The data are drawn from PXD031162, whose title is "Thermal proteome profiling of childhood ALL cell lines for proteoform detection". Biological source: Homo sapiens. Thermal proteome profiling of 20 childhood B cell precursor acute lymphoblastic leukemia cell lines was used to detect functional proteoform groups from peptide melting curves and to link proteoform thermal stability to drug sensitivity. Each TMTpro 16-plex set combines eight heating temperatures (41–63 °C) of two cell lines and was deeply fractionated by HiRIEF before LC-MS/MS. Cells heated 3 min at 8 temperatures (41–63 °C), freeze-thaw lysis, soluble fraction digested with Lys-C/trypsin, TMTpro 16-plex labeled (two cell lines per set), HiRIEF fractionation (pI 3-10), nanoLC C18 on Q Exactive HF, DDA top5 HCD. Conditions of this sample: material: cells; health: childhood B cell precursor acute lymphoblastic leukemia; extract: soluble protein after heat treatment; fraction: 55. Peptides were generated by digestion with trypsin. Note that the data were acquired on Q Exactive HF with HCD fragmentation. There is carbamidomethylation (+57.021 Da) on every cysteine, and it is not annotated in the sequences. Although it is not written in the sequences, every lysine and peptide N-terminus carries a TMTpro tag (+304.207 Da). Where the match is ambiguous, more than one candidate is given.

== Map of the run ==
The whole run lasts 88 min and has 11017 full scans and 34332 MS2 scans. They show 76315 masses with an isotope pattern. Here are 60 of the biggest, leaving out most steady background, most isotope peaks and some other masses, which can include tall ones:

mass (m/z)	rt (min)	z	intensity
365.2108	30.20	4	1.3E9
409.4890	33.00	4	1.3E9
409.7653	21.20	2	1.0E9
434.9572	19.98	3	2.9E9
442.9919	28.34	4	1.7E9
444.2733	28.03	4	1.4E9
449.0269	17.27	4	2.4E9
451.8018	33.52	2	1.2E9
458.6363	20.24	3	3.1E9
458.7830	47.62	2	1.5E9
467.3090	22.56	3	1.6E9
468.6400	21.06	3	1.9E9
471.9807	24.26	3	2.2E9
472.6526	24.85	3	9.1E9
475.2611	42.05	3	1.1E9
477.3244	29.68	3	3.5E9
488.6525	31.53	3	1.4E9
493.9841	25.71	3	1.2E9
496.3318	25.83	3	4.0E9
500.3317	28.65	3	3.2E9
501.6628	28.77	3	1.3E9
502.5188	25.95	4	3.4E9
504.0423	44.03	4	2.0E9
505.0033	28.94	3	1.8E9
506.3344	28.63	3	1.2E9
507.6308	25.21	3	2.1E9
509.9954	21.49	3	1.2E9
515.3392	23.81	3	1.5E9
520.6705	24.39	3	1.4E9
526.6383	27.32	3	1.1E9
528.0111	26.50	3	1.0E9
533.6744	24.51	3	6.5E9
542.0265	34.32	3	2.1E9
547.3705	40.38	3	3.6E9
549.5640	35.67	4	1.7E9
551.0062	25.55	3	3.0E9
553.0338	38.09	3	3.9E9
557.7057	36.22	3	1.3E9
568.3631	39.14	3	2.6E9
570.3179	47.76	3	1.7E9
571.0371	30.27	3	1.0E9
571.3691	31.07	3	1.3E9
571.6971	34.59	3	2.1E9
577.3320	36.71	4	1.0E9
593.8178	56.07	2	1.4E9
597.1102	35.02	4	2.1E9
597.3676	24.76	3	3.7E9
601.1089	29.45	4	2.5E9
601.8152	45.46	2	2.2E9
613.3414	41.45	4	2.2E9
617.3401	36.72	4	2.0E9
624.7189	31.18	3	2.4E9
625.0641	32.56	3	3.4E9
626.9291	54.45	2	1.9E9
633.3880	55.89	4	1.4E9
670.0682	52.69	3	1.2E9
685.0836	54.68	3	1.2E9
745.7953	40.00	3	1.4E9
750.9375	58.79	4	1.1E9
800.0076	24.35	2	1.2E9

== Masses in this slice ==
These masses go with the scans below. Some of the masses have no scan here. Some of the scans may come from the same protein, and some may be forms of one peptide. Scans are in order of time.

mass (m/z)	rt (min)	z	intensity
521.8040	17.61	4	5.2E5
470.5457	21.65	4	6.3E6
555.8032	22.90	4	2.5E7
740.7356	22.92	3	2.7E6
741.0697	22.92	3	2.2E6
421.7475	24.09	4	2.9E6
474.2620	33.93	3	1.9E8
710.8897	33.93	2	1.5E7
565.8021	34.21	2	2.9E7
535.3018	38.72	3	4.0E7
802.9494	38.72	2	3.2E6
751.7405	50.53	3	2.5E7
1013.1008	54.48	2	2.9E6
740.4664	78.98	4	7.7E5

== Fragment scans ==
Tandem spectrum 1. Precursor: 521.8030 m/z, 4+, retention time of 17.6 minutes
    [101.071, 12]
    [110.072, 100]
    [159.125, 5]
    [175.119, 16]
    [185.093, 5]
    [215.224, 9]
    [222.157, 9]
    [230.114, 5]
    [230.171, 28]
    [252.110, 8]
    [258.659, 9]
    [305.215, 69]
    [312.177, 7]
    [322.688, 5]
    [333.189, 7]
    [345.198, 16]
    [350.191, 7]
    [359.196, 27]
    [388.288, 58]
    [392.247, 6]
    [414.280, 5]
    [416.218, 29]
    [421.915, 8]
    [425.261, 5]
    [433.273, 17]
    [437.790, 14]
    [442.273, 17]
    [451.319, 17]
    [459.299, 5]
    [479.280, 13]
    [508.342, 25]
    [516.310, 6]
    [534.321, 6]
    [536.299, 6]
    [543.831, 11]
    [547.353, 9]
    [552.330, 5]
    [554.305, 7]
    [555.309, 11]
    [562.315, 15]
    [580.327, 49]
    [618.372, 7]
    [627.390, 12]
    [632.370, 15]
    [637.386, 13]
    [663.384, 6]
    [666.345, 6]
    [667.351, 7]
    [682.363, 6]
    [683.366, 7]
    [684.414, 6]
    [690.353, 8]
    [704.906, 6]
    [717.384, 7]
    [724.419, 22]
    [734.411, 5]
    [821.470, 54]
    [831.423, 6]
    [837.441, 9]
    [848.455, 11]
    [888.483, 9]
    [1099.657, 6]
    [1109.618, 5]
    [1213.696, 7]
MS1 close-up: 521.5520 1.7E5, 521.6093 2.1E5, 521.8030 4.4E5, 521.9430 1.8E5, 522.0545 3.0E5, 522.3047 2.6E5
Match: SSTHNKPSEGK [0.99]
Assigned peaks: H immonium at 110.072 | internal PS at 185.093 | internal HN at 252.110 | cleaved tag at 305.215 | b4-H2O++ at 350.191 | b4++ at 359.196 | b1 at 392.247 | b5++ at 416.218 | b6+++ at 421.915 | y1 at 451.319 | b2 at 479.280 | y2 at 508.342 | internal NK at 547.353 | a3 at 552.330 | b3-H2O at 562.315 | b3 at 580.327 | y6++ at 627.390 | b6++ at 632.370 | y3 at 637.386 | y7++ at 684.414 | b4 at 717.384 | y4 at 724.419 | y5 at 821.470 | b5 at 831.423

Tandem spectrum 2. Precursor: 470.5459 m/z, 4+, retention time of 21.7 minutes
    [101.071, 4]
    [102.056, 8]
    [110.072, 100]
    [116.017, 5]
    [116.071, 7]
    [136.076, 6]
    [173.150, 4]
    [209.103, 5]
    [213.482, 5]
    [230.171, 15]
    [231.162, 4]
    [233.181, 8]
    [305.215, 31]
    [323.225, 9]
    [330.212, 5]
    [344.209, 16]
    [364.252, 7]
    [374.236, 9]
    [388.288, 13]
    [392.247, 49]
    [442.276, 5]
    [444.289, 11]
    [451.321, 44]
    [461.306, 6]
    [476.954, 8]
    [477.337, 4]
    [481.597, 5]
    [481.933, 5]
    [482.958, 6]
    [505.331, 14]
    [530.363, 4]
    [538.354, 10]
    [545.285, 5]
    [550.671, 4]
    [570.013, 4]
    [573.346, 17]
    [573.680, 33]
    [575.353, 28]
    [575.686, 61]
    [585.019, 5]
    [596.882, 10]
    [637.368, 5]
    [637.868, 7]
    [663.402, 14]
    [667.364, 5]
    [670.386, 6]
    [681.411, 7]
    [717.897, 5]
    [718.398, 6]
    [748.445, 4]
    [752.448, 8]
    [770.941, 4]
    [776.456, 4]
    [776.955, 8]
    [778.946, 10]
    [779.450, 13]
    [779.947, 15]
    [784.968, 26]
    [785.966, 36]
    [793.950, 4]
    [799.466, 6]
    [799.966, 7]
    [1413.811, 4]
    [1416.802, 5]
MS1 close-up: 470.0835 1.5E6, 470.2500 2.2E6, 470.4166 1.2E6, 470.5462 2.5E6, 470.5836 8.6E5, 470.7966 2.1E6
Match: RPEPKPDK [0.90]
Assigned peaks: E immonium at 102.056 | b1++ at 231.162 | cleaved tag at 305.215 | b3++ at 344.209 | y1 at 451.321 | b7+++ at 476.954 | y5++ at 596.882 | y3 at 663.402 | b3-NH3 at 670.386

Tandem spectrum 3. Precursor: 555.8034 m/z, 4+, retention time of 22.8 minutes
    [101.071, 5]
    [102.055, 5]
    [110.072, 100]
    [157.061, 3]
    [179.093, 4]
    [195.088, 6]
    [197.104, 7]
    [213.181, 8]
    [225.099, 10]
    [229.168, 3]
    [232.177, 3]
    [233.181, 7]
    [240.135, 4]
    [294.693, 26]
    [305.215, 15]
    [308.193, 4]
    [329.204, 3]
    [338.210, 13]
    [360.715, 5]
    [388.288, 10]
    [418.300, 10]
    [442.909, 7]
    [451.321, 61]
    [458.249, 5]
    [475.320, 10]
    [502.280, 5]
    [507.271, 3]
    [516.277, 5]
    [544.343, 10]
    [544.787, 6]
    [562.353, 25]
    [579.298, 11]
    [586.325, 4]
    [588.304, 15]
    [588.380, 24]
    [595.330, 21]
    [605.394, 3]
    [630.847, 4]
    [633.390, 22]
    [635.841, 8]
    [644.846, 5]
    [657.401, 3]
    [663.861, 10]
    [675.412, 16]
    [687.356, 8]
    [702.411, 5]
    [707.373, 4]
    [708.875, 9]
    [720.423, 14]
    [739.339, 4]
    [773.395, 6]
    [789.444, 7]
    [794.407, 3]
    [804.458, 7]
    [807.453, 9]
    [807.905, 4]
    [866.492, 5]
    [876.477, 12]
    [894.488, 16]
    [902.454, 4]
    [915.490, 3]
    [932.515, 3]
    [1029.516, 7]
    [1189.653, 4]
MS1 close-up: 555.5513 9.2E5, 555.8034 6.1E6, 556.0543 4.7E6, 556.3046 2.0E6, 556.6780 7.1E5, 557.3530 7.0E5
Match: LGSASSSHGSIQESHK [0.99]
Assigned peaks: Q immonium at 101.071 | E immonium at 102.055 | H immonium at 110.072 | internal HG at 195.088 | internal SH-CO at 197.104 | internal SH at 225.099 | y2++ at 294.693 | cleaved tag at 305.215 | y3-H2O++ at 329.204 | y3++ at 338.210 | b1 at 418.300 | y9+++ at 442.909 | y1 at 451.321 | y5-NH3++ at 458.249 | b2 at 475.320 | b8-H2O++ at 507.271 | b8++ at 516.277 | b3-H2O at 544.343 | b9++ at 544.787 | b3 at 562.353 | b10-H2O++ at 579.298 | y8-H2O++ at 586.325 | b10++ at 588.304 | y2 at 588.380 | y8++ at 595.330 | a4 at 605.394 | b4 at 633.390 | b11-H2O++ at 635.841 | b11++ at 644.846 | y3-H2O at 657.401 | y9++ at 663.861 | y3 at 675.412 | b5-H2O at 702.411 | y10++ at 707.373 | b12++ at 708.875 | b5 at 720.423 | b13++ at 773.395 | b6-H2O at 789.444 | y12++ at 794.407 | y4 at 804.458 | b6 at 807.453 | b14-H2O++ at 807.905 | a7 at 866.492 | b7-H2O at 876.477 | b7 at 894.488 | y5-NH3 at 915.490 | y5 at 932.515 | y8 at 1189.653

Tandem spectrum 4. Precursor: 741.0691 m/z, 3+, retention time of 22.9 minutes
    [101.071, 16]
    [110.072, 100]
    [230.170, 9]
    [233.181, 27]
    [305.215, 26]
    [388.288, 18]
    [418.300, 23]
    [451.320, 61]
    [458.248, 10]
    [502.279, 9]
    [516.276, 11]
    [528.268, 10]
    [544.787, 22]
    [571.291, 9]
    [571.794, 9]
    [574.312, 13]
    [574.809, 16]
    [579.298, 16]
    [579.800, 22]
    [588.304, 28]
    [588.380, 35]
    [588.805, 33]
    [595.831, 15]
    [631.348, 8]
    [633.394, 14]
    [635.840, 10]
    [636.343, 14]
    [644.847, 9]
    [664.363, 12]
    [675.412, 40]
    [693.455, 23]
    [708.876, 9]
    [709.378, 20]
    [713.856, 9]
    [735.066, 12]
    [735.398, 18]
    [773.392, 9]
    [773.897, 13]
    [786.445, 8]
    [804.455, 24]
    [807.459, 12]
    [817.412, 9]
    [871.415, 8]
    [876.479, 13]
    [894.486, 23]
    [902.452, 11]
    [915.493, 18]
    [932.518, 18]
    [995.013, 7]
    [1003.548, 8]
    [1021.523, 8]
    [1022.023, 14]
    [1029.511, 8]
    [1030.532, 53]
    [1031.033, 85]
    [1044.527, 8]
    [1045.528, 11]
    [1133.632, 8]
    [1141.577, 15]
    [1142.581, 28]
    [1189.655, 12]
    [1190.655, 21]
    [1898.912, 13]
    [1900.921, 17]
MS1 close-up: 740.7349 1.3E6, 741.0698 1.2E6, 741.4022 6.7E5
Match: LGSASSSHGSIQESHK as its M+1 isotope [0.99]
Assigned peaks: Q immonium at 101.071 | H immonium at 110.072 | cleaved tag at 305.215 | b1 at 418.300 | y1 at 451.320 | y5-NH3++ at 458.248 | b8++ at 516.276 | b9++ at 544.787 | b10-H2O++ at 579.298 | b10-H2O++ isotope at 579.800 | b10++ at 588.304 | y2 at 588.380 | b10++ isotope at 588.805 | b4 at 633.394 | b11-H2O++ at 635.840 | b11-H2O++ isotope at 636.343 | b11++ at 644.847 | y3 at 675.412 | b12++ at 708.876 | b12++ isotope at 709.378 | parent-NH3+++ at 735.066 | parent-NH3+++ isotope at 735.398 | b13++ at 773.392 | b13++ isotope at 773.897 | y4-H2O at 786.445 | y4 at 804.455 | b6 at 807.459 | b7-H2O at 876.479 | b7 at 894.486 | y5-NH3 at 915.493 | y5 at 932.518 | y8 at 1189.655 | y8 isotope at 1190.655

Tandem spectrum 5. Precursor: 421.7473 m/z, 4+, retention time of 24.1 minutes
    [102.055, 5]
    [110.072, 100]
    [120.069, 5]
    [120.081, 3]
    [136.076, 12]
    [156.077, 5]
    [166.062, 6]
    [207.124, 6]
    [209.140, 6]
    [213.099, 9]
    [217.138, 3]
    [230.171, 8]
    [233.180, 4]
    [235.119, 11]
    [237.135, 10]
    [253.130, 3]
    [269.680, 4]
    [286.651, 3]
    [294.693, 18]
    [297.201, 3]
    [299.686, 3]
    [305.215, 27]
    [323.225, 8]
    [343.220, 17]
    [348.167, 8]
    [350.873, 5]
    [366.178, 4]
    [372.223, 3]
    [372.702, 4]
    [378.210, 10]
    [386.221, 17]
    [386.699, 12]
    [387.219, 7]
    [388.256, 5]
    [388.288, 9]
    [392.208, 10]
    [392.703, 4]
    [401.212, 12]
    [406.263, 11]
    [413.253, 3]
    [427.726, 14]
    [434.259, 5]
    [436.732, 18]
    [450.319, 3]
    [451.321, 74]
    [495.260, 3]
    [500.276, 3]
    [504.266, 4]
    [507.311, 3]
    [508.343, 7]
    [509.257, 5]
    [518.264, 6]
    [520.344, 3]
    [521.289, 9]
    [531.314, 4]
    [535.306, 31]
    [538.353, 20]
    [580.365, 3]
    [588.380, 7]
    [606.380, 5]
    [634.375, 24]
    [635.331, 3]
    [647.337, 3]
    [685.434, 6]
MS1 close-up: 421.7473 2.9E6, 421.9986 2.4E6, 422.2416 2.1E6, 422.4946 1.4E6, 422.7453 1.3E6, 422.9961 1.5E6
Match: TEVHVEPHK [0.99]
Assigned peaks: E immonium at 102.055 | H immonium at 110.072 | internal PH-CO at 207.124 | internal VH-CO at 209.140 | internal PH at 235.119 | internal VH at 237.135 | y2++ at 294.693 | cleaved tag at 305.215 | y3++ at 343.220 | internal EVH-H2O at 348.167 | y6+++ at 350.873 | internal EVH at 366.178 | b4++ at 386.221 | b1 at 406.263 | y1 at 451.321 | b6++ at 500.276 | a2 at 507.311 | b2 at 535.306 | y2 at 588.380 | a3 at 606.380 | b3 at 634.375 | y3 at 685.434

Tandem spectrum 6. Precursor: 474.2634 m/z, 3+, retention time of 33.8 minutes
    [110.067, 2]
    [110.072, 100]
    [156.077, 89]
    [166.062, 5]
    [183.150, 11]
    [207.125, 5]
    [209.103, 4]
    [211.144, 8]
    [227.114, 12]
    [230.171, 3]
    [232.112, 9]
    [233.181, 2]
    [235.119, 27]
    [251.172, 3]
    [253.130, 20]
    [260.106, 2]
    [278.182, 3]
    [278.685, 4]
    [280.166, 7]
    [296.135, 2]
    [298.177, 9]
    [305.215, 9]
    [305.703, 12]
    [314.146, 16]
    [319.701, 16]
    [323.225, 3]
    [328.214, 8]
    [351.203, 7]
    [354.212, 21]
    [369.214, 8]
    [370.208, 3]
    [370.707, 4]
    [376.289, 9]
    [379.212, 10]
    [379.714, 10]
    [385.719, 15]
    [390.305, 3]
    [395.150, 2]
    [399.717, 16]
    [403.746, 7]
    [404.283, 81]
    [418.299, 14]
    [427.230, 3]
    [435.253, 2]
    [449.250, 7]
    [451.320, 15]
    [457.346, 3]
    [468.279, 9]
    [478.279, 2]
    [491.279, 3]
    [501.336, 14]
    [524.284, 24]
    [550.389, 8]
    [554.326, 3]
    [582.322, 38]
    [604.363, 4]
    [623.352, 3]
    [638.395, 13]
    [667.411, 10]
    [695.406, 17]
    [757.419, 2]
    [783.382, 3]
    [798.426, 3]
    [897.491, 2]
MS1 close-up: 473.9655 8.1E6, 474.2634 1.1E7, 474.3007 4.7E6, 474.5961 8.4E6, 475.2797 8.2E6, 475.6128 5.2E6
Match: VPHCVPISAH [0.99]
Assigned peaks: H immonium at 110.072 | y1 at 156.077 | internal PI-CO at 183.150 | internal PH-CO at 207.125 | y2-H2O at 209.103 | internal PI at 211.144 | y2 at 227.114 | internal CV-CO at 232.112 | internal PH at 235.119 | internal CV at 260.106 | internal PIS-H2O at 280.166 | y3-H2O at 296.135 | internal PIS at 298.177 | cleaved tag at 305.215 | y3 at 314.146 | b3++ at 319.701 | internal PISA at 369.214 | a1 at 376.289 | internal PHC at 395.150 | b4++ at 399.717 | b1 at 404.283 | y4 at 427.230 | b5++ at 449.250 | b2 at 501.336 | y5 at 524.284 | y6 at 623.352 | b3 at 638.395 | y7 at 783.382 | b4 at 798.426 | b5 at 897.491

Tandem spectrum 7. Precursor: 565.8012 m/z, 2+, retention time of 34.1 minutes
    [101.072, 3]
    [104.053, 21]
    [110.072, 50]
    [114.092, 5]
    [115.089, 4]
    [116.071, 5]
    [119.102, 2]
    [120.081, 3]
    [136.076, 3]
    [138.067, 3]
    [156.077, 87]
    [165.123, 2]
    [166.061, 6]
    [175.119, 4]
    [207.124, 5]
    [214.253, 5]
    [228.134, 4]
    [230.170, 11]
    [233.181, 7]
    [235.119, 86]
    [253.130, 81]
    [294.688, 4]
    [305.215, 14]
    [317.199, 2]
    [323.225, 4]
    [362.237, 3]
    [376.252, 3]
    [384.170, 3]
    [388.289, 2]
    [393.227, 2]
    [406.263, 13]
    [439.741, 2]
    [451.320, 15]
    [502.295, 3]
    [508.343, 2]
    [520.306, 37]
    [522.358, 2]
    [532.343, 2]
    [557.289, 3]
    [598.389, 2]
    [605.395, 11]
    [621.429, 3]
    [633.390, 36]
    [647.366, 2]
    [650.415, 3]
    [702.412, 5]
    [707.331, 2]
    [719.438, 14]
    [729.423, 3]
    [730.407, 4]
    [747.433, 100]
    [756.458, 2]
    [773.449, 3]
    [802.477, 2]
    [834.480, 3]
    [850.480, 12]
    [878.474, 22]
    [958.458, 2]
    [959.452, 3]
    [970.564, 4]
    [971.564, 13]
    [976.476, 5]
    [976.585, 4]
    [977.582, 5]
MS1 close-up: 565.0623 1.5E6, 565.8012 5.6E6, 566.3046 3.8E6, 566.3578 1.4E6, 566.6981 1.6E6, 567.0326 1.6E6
Match: TNLNMPH [0.99]
Assigned peaks: M immonium at 104.053 | H immonium at 110.072 | y1-H2O at 138.067 | y1 at 156.077 | internal NL at 228.134 | y2-H2O at 235.119 | y2 at 253.130 | cleaved tag at 305.215 | y3 at 384.170 | b1 at 406.263 | b2-H2O at 502.295 | b2 at 520.306 | parent-NH3++ at 557.289 | a3 at 605.395 | b3 at 633.390 | a4 at 719.438 | b4-H2O at 729.423 | b4-NH3 at 730.407 | b4 at 747.433 | a5 at 850.480 | b5 at 878.474

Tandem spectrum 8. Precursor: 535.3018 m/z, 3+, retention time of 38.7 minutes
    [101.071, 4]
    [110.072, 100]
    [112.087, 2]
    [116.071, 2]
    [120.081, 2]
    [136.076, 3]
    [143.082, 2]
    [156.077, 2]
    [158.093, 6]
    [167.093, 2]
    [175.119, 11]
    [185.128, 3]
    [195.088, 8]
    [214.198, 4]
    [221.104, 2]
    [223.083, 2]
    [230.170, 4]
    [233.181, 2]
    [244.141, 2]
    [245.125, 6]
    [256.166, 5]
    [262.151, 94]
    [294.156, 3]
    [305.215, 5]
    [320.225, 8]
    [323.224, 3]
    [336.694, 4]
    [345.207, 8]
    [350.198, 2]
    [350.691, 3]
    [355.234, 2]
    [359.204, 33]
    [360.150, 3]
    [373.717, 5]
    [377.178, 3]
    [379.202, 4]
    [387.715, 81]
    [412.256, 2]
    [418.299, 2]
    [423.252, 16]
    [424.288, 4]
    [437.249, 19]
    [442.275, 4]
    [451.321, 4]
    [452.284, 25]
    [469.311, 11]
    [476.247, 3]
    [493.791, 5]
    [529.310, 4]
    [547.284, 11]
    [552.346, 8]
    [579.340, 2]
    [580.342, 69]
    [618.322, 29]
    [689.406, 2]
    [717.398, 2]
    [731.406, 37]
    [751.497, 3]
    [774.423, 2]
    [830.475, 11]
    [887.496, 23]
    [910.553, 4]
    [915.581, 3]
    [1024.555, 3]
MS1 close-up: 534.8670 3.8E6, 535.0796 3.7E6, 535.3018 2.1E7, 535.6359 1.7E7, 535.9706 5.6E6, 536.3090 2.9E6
Match: FQHGVIAAVDSR [0.99]
Assigned peaks: Q immonium at 101.071 | H immonium at 110.072 | R-NH3 immonium at 112.087 | F immonium at 120.081 | internal AA at 143.082 | y1-NH3 at 158.093 | internal HG-CO at 167.093 | y1 at 175.119 | internal IA at 185.128 | internal HG at 195.088 | y2-H2O at 244.141 | y2-NH3 at 245.125 | internal IAA at 256.166 | y2 at 262.151 | internal HGV at 294.156 | cleaved tag at 305.215 | b3-H2O++ at 350.198 | b3-NH3++ at 350.691 | internal VIAA at 355.234 | b3++ at 359.204 | y3-NH3 at 360.150 | y3 at 377.178 | b4-NH3++ at 379.202 | b4++ at 387.715 | a1 at 424.288 | b5++ at 437.249 | b1 at 452.284 | y4 at 476.247 | b6++ at 493.791 | b7++ at 529.310 | y5 at 547.284 | a2 at 552.346 | b2 at 580.342 | y6 at 618.322 | a3 at 689.406 | b3 at 717.398 | y7 at 731.406 | b4 at 774.423 | y8 at 830.475 | y9 at 887.496 | y10 at 1024.555

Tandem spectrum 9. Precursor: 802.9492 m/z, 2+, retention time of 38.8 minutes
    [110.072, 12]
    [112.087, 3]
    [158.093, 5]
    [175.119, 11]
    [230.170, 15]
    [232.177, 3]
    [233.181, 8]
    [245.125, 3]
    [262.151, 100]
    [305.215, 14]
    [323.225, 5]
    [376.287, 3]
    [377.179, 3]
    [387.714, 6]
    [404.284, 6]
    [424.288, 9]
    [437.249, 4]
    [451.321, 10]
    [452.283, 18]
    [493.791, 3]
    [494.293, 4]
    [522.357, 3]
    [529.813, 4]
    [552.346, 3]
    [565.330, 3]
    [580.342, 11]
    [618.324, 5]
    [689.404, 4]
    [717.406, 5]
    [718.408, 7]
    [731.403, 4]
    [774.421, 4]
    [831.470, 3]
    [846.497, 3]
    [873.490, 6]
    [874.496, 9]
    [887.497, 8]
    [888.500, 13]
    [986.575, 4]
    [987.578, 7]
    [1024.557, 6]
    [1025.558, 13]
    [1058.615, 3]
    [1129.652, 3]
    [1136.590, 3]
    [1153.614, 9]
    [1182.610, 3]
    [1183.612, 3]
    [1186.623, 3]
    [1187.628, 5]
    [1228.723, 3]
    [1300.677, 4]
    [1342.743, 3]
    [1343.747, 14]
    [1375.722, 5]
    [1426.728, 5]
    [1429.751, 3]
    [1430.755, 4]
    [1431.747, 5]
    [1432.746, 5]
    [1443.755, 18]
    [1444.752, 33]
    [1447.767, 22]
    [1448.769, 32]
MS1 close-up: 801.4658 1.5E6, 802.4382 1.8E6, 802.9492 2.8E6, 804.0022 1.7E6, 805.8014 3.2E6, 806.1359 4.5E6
Match: FQHGVIAAVDSR as its M+1 isotope [0.99]
Assigned peaks: H immonium at 110.072 | R-NH3 immonium at 112.087 | y1-NH3 at 158.093 | y1 at 175.119 | y2-NH3 at 245.125 | y2 at 262.151 | cleaved tag at 305.215 | y3 at 377.179 | a1 at 424.288 | b1 at 452.283 | b6++ at 493.791 | b6++ isotope at 494.293 | a2 at 552.346 | b2 at 580.342 | y6 at 618.324 | a3 at 689.404 | b3 at 717.406 | b3 isotope at 718.408 | y7 at 731.403 | b4 at 774.421 | b5 at 873.490 | b5 isotope at 874.496 | y9 at 887.497 | y9 isotope at 888.500 | b6 at 986.575 | b6 isotope at 987.578 | y10 at 1024.557 | y10 isotope at 1025.558 | b10 at 1342.743 | b10 isotope at 1343.747

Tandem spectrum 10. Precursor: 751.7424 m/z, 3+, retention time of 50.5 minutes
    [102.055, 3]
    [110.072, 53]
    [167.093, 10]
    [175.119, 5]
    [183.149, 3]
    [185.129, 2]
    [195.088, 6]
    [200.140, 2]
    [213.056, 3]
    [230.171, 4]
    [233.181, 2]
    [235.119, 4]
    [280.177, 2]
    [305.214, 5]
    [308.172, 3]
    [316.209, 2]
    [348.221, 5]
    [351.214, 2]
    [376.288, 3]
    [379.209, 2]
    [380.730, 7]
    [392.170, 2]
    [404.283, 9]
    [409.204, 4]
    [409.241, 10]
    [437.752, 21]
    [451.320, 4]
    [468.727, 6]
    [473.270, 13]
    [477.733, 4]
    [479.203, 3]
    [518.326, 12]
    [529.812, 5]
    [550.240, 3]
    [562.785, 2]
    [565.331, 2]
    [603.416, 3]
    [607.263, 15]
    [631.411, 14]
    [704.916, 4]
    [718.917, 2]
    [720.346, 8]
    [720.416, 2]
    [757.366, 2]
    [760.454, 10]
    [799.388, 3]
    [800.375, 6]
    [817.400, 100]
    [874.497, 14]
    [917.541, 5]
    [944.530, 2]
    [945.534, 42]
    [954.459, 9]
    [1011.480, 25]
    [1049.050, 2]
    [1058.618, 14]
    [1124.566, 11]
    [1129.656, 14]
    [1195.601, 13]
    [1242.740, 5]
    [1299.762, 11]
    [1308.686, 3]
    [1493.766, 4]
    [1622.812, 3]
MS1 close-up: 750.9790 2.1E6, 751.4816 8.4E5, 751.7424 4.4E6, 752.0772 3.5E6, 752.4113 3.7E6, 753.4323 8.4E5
Match: VNIEGGAIALGHPLGASGCR [0.99]
Assigned peaks: E immonium at 102.055 | H immonium at 110.072 | internal GH-CO at 167.093 | y1 at 175.119 | internal AI at 185.129 | internal GH at 195.088 | internal HP at 235.119 | cleaved tag at 305.214 | internal LGH at 308.172 | a1 at 376.288 | internal ALGH at 379.209 | y3 at 392.170 | b1 at 404.283 | y8++ at 409.204 | y9-H2O++ at 468.727 | y9++ at 477.733 | y4 at 479.203 | b2 at 518.326 | y5 at 550.240 | y11++ at 562.785 | a3 at 603.416 | y6 at 607.263 | b3 at 631.411 | b12++ at 718.917 | y7 at 720.346 | b4 at 760.454 | y8-H2O at 799.388 | y8-NH3 at 800.375 | y8 at 817.400 | b6 at 874.497 | a7 at 917.541 | b7 at 945.534 | y9 at 954.459 | y10 at 1011.480 | b8 at 1058.618 | y11 at 1124.566 | b9 at 1129.656 | y12 at 1195.601 | b10 at 1242.740 | b11 at 1299.762 | y13 at 1308.686 | y16 at 1493.766 | y17 at 1622.812

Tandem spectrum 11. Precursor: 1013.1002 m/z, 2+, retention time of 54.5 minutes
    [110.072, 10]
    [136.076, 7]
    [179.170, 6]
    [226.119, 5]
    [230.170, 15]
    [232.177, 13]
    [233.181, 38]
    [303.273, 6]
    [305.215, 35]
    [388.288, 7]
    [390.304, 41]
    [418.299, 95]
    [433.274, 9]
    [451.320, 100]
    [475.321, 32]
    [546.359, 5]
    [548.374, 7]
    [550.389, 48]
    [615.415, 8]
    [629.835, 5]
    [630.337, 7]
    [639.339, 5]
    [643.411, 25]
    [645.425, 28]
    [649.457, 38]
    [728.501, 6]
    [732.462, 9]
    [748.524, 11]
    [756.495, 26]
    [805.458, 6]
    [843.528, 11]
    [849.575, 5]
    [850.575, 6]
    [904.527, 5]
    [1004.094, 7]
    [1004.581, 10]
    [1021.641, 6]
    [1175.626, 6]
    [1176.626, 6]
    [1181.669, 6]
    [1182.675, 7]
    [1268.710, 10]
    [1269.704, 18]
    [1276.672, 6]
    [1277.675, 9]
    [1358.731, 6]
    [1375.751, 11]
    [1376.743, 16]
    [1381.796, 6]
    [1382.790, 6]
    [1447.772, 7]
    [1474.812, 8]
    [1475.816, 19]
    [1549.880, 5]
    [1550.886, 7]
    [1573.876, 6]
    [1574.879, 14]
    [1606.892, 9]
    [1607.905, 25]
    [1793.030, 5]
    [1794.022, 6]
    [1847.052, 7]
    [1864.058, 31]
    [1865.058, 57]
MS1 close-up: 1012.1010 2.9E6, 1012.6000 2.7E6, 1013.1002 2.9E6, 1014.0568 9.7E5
Match: IGSPM(+15.99)IDLQTVVK [0.45]
Assigned peaks: cleaved tag at 305.215 | a1 at 390.304 | b1 at 418.299 | y1 at 451.320 | b2 at 475.321 | y2 at 550.389 | y3 at 649.457 | parent-H2O++ at 1004.094 | parent-NH3++ at 1004.581 | b10-H2O at 1358.731 | b10 at 1376.743 | b11 at 1475.816 | y11 at 1550.886 | b12 at 1574.879 | y12 at 1607.905

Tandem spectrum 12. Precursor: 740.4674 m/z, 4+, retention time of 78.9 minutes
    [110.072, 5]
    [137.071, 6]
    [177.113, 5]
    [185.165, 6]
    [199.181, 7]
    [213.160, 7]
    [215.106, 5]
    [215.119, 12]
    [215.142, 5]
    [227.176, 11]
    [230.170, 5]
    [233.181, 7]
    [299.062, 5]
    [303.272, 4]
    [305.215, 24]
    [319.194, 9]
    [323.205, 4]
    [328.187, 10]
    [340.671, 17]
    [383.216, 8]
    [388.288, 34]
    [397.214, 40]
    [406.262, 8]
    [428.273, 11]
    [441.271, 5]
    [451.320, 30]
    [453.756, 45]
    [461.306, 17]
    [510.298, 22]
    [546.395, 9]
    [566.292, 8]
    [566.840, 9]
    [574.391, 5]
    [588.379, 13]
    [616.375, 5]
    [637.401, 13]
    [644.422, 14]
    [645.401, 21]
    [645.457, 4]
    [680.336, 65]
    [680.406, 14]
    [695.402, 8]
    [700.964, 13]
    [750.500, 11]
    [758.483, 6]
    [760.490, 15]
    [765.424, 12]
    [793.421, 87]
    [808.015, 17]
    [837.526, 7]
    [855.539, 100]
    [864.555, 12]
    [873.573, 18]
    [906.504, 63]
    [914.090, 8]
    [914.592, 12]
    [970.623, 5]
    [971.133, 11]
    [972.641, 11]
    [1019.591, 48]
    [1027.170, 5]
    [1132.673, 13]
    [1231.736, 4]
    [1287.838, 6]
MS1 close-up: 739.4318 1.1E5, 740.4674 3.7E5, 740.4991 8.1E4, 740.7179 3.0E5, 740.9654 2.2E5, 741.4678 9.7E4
Match: TCNLILIVLDVLKPLGHK [0.99]
Assigned peaks: H immonium at 110.072 | internal IV-CO at 185.165 | internal LI-CO at 199.181 | internal IV at 213.160 | internal LI at 227.176 | cleaved tag at 305.215 | y3++ at 323.205 | internal VLD at 328.187 | b1 at 406.262 | y5++ at 428.273 | internal IVLD at 441.271 | y1 at 451.320 | internal LK at 546.395 | b2 at 566.292 | y2 at 588.379 | y6++ at 644.422 | y3 at 645.401 | b3 at 680.336 | y7++ at 700.964 | y8++ at 750.500 | y4 at 758.483 | internal DVLK at 760.490 | a4 at 765.424 | b4 at 793.421 | y9++ at 808.015 | y5 at 855.539 | y10++ at 864.555 | b5 at 906.504 | y11++ at 914.090 | y11++ isotope at 914.592 | y12++ at 970.623 | b6 at 1019.591 | y13++ at 1027.170 | b7 at 1132.673 | b8 at 1231.736 | y6 at 1287.838

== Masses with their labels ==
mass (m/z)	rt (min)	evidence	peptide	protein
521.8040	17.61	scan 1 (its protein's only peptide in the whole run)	SSTHNKPSEGK	SPATS2L (rests on one peptide)
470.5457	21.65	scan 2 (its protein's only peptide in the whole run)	RPEPKPDK	SH3PXD2B (rests on one peptide)
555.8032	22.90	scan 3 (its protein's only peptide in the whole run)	LGSASSSHGSIQESHK	CAMK4 (rests on one peptide)
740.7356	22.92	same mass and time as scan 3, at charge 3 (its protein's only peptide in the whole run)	LGSASSSHGSIQESHK	CAMK4 (rests on one peptide)
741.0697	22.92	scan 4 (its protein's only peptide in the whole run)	LGSASSSHGSIQESHK as its M+1 isotope	CAMK4 (rests on one peptide)
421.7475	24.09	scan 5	TEVHVEPHK	UBASH3B
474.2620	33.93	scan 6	VPHCVPISAH	DRG1
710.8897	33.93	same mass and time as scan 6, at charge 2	VPHCVPISAH	DRG1
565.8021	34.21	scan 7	TNLNMPH	UBASH3B
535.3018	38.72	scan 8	FQHGVIAAVDSR	PSMB8
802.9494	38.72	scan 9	FQHGVIAAVDSR as its M+1 isotope	PSMB8
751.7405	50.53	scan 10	VNIEGGAIALGHPLGASGCR	ACAT2
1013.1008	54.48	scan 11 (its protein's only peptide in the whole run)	IGSPM(+15.99)IDLQTVVK (only a guess)	TMEM67, if the peptide is right (rests on one peptide)
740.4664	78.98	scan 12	TCNLILIVLDVLKPLGHK	DRG1

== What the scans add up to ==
- Scans 5 and 7: 2 peptides of Ubiquitin-associated and SH3 domain-containing protein B (UBASH3B, Q8TF42). These scans cover residues 200-208 and 417-423 of its 649 residues.
- Scans 6 and 12: 2 peptides of Developmentally-regulated GTP-binding protein 1 (DRG1, Q9Y295). These scans cover residues 141-158 and 264-273 of its 367 residues.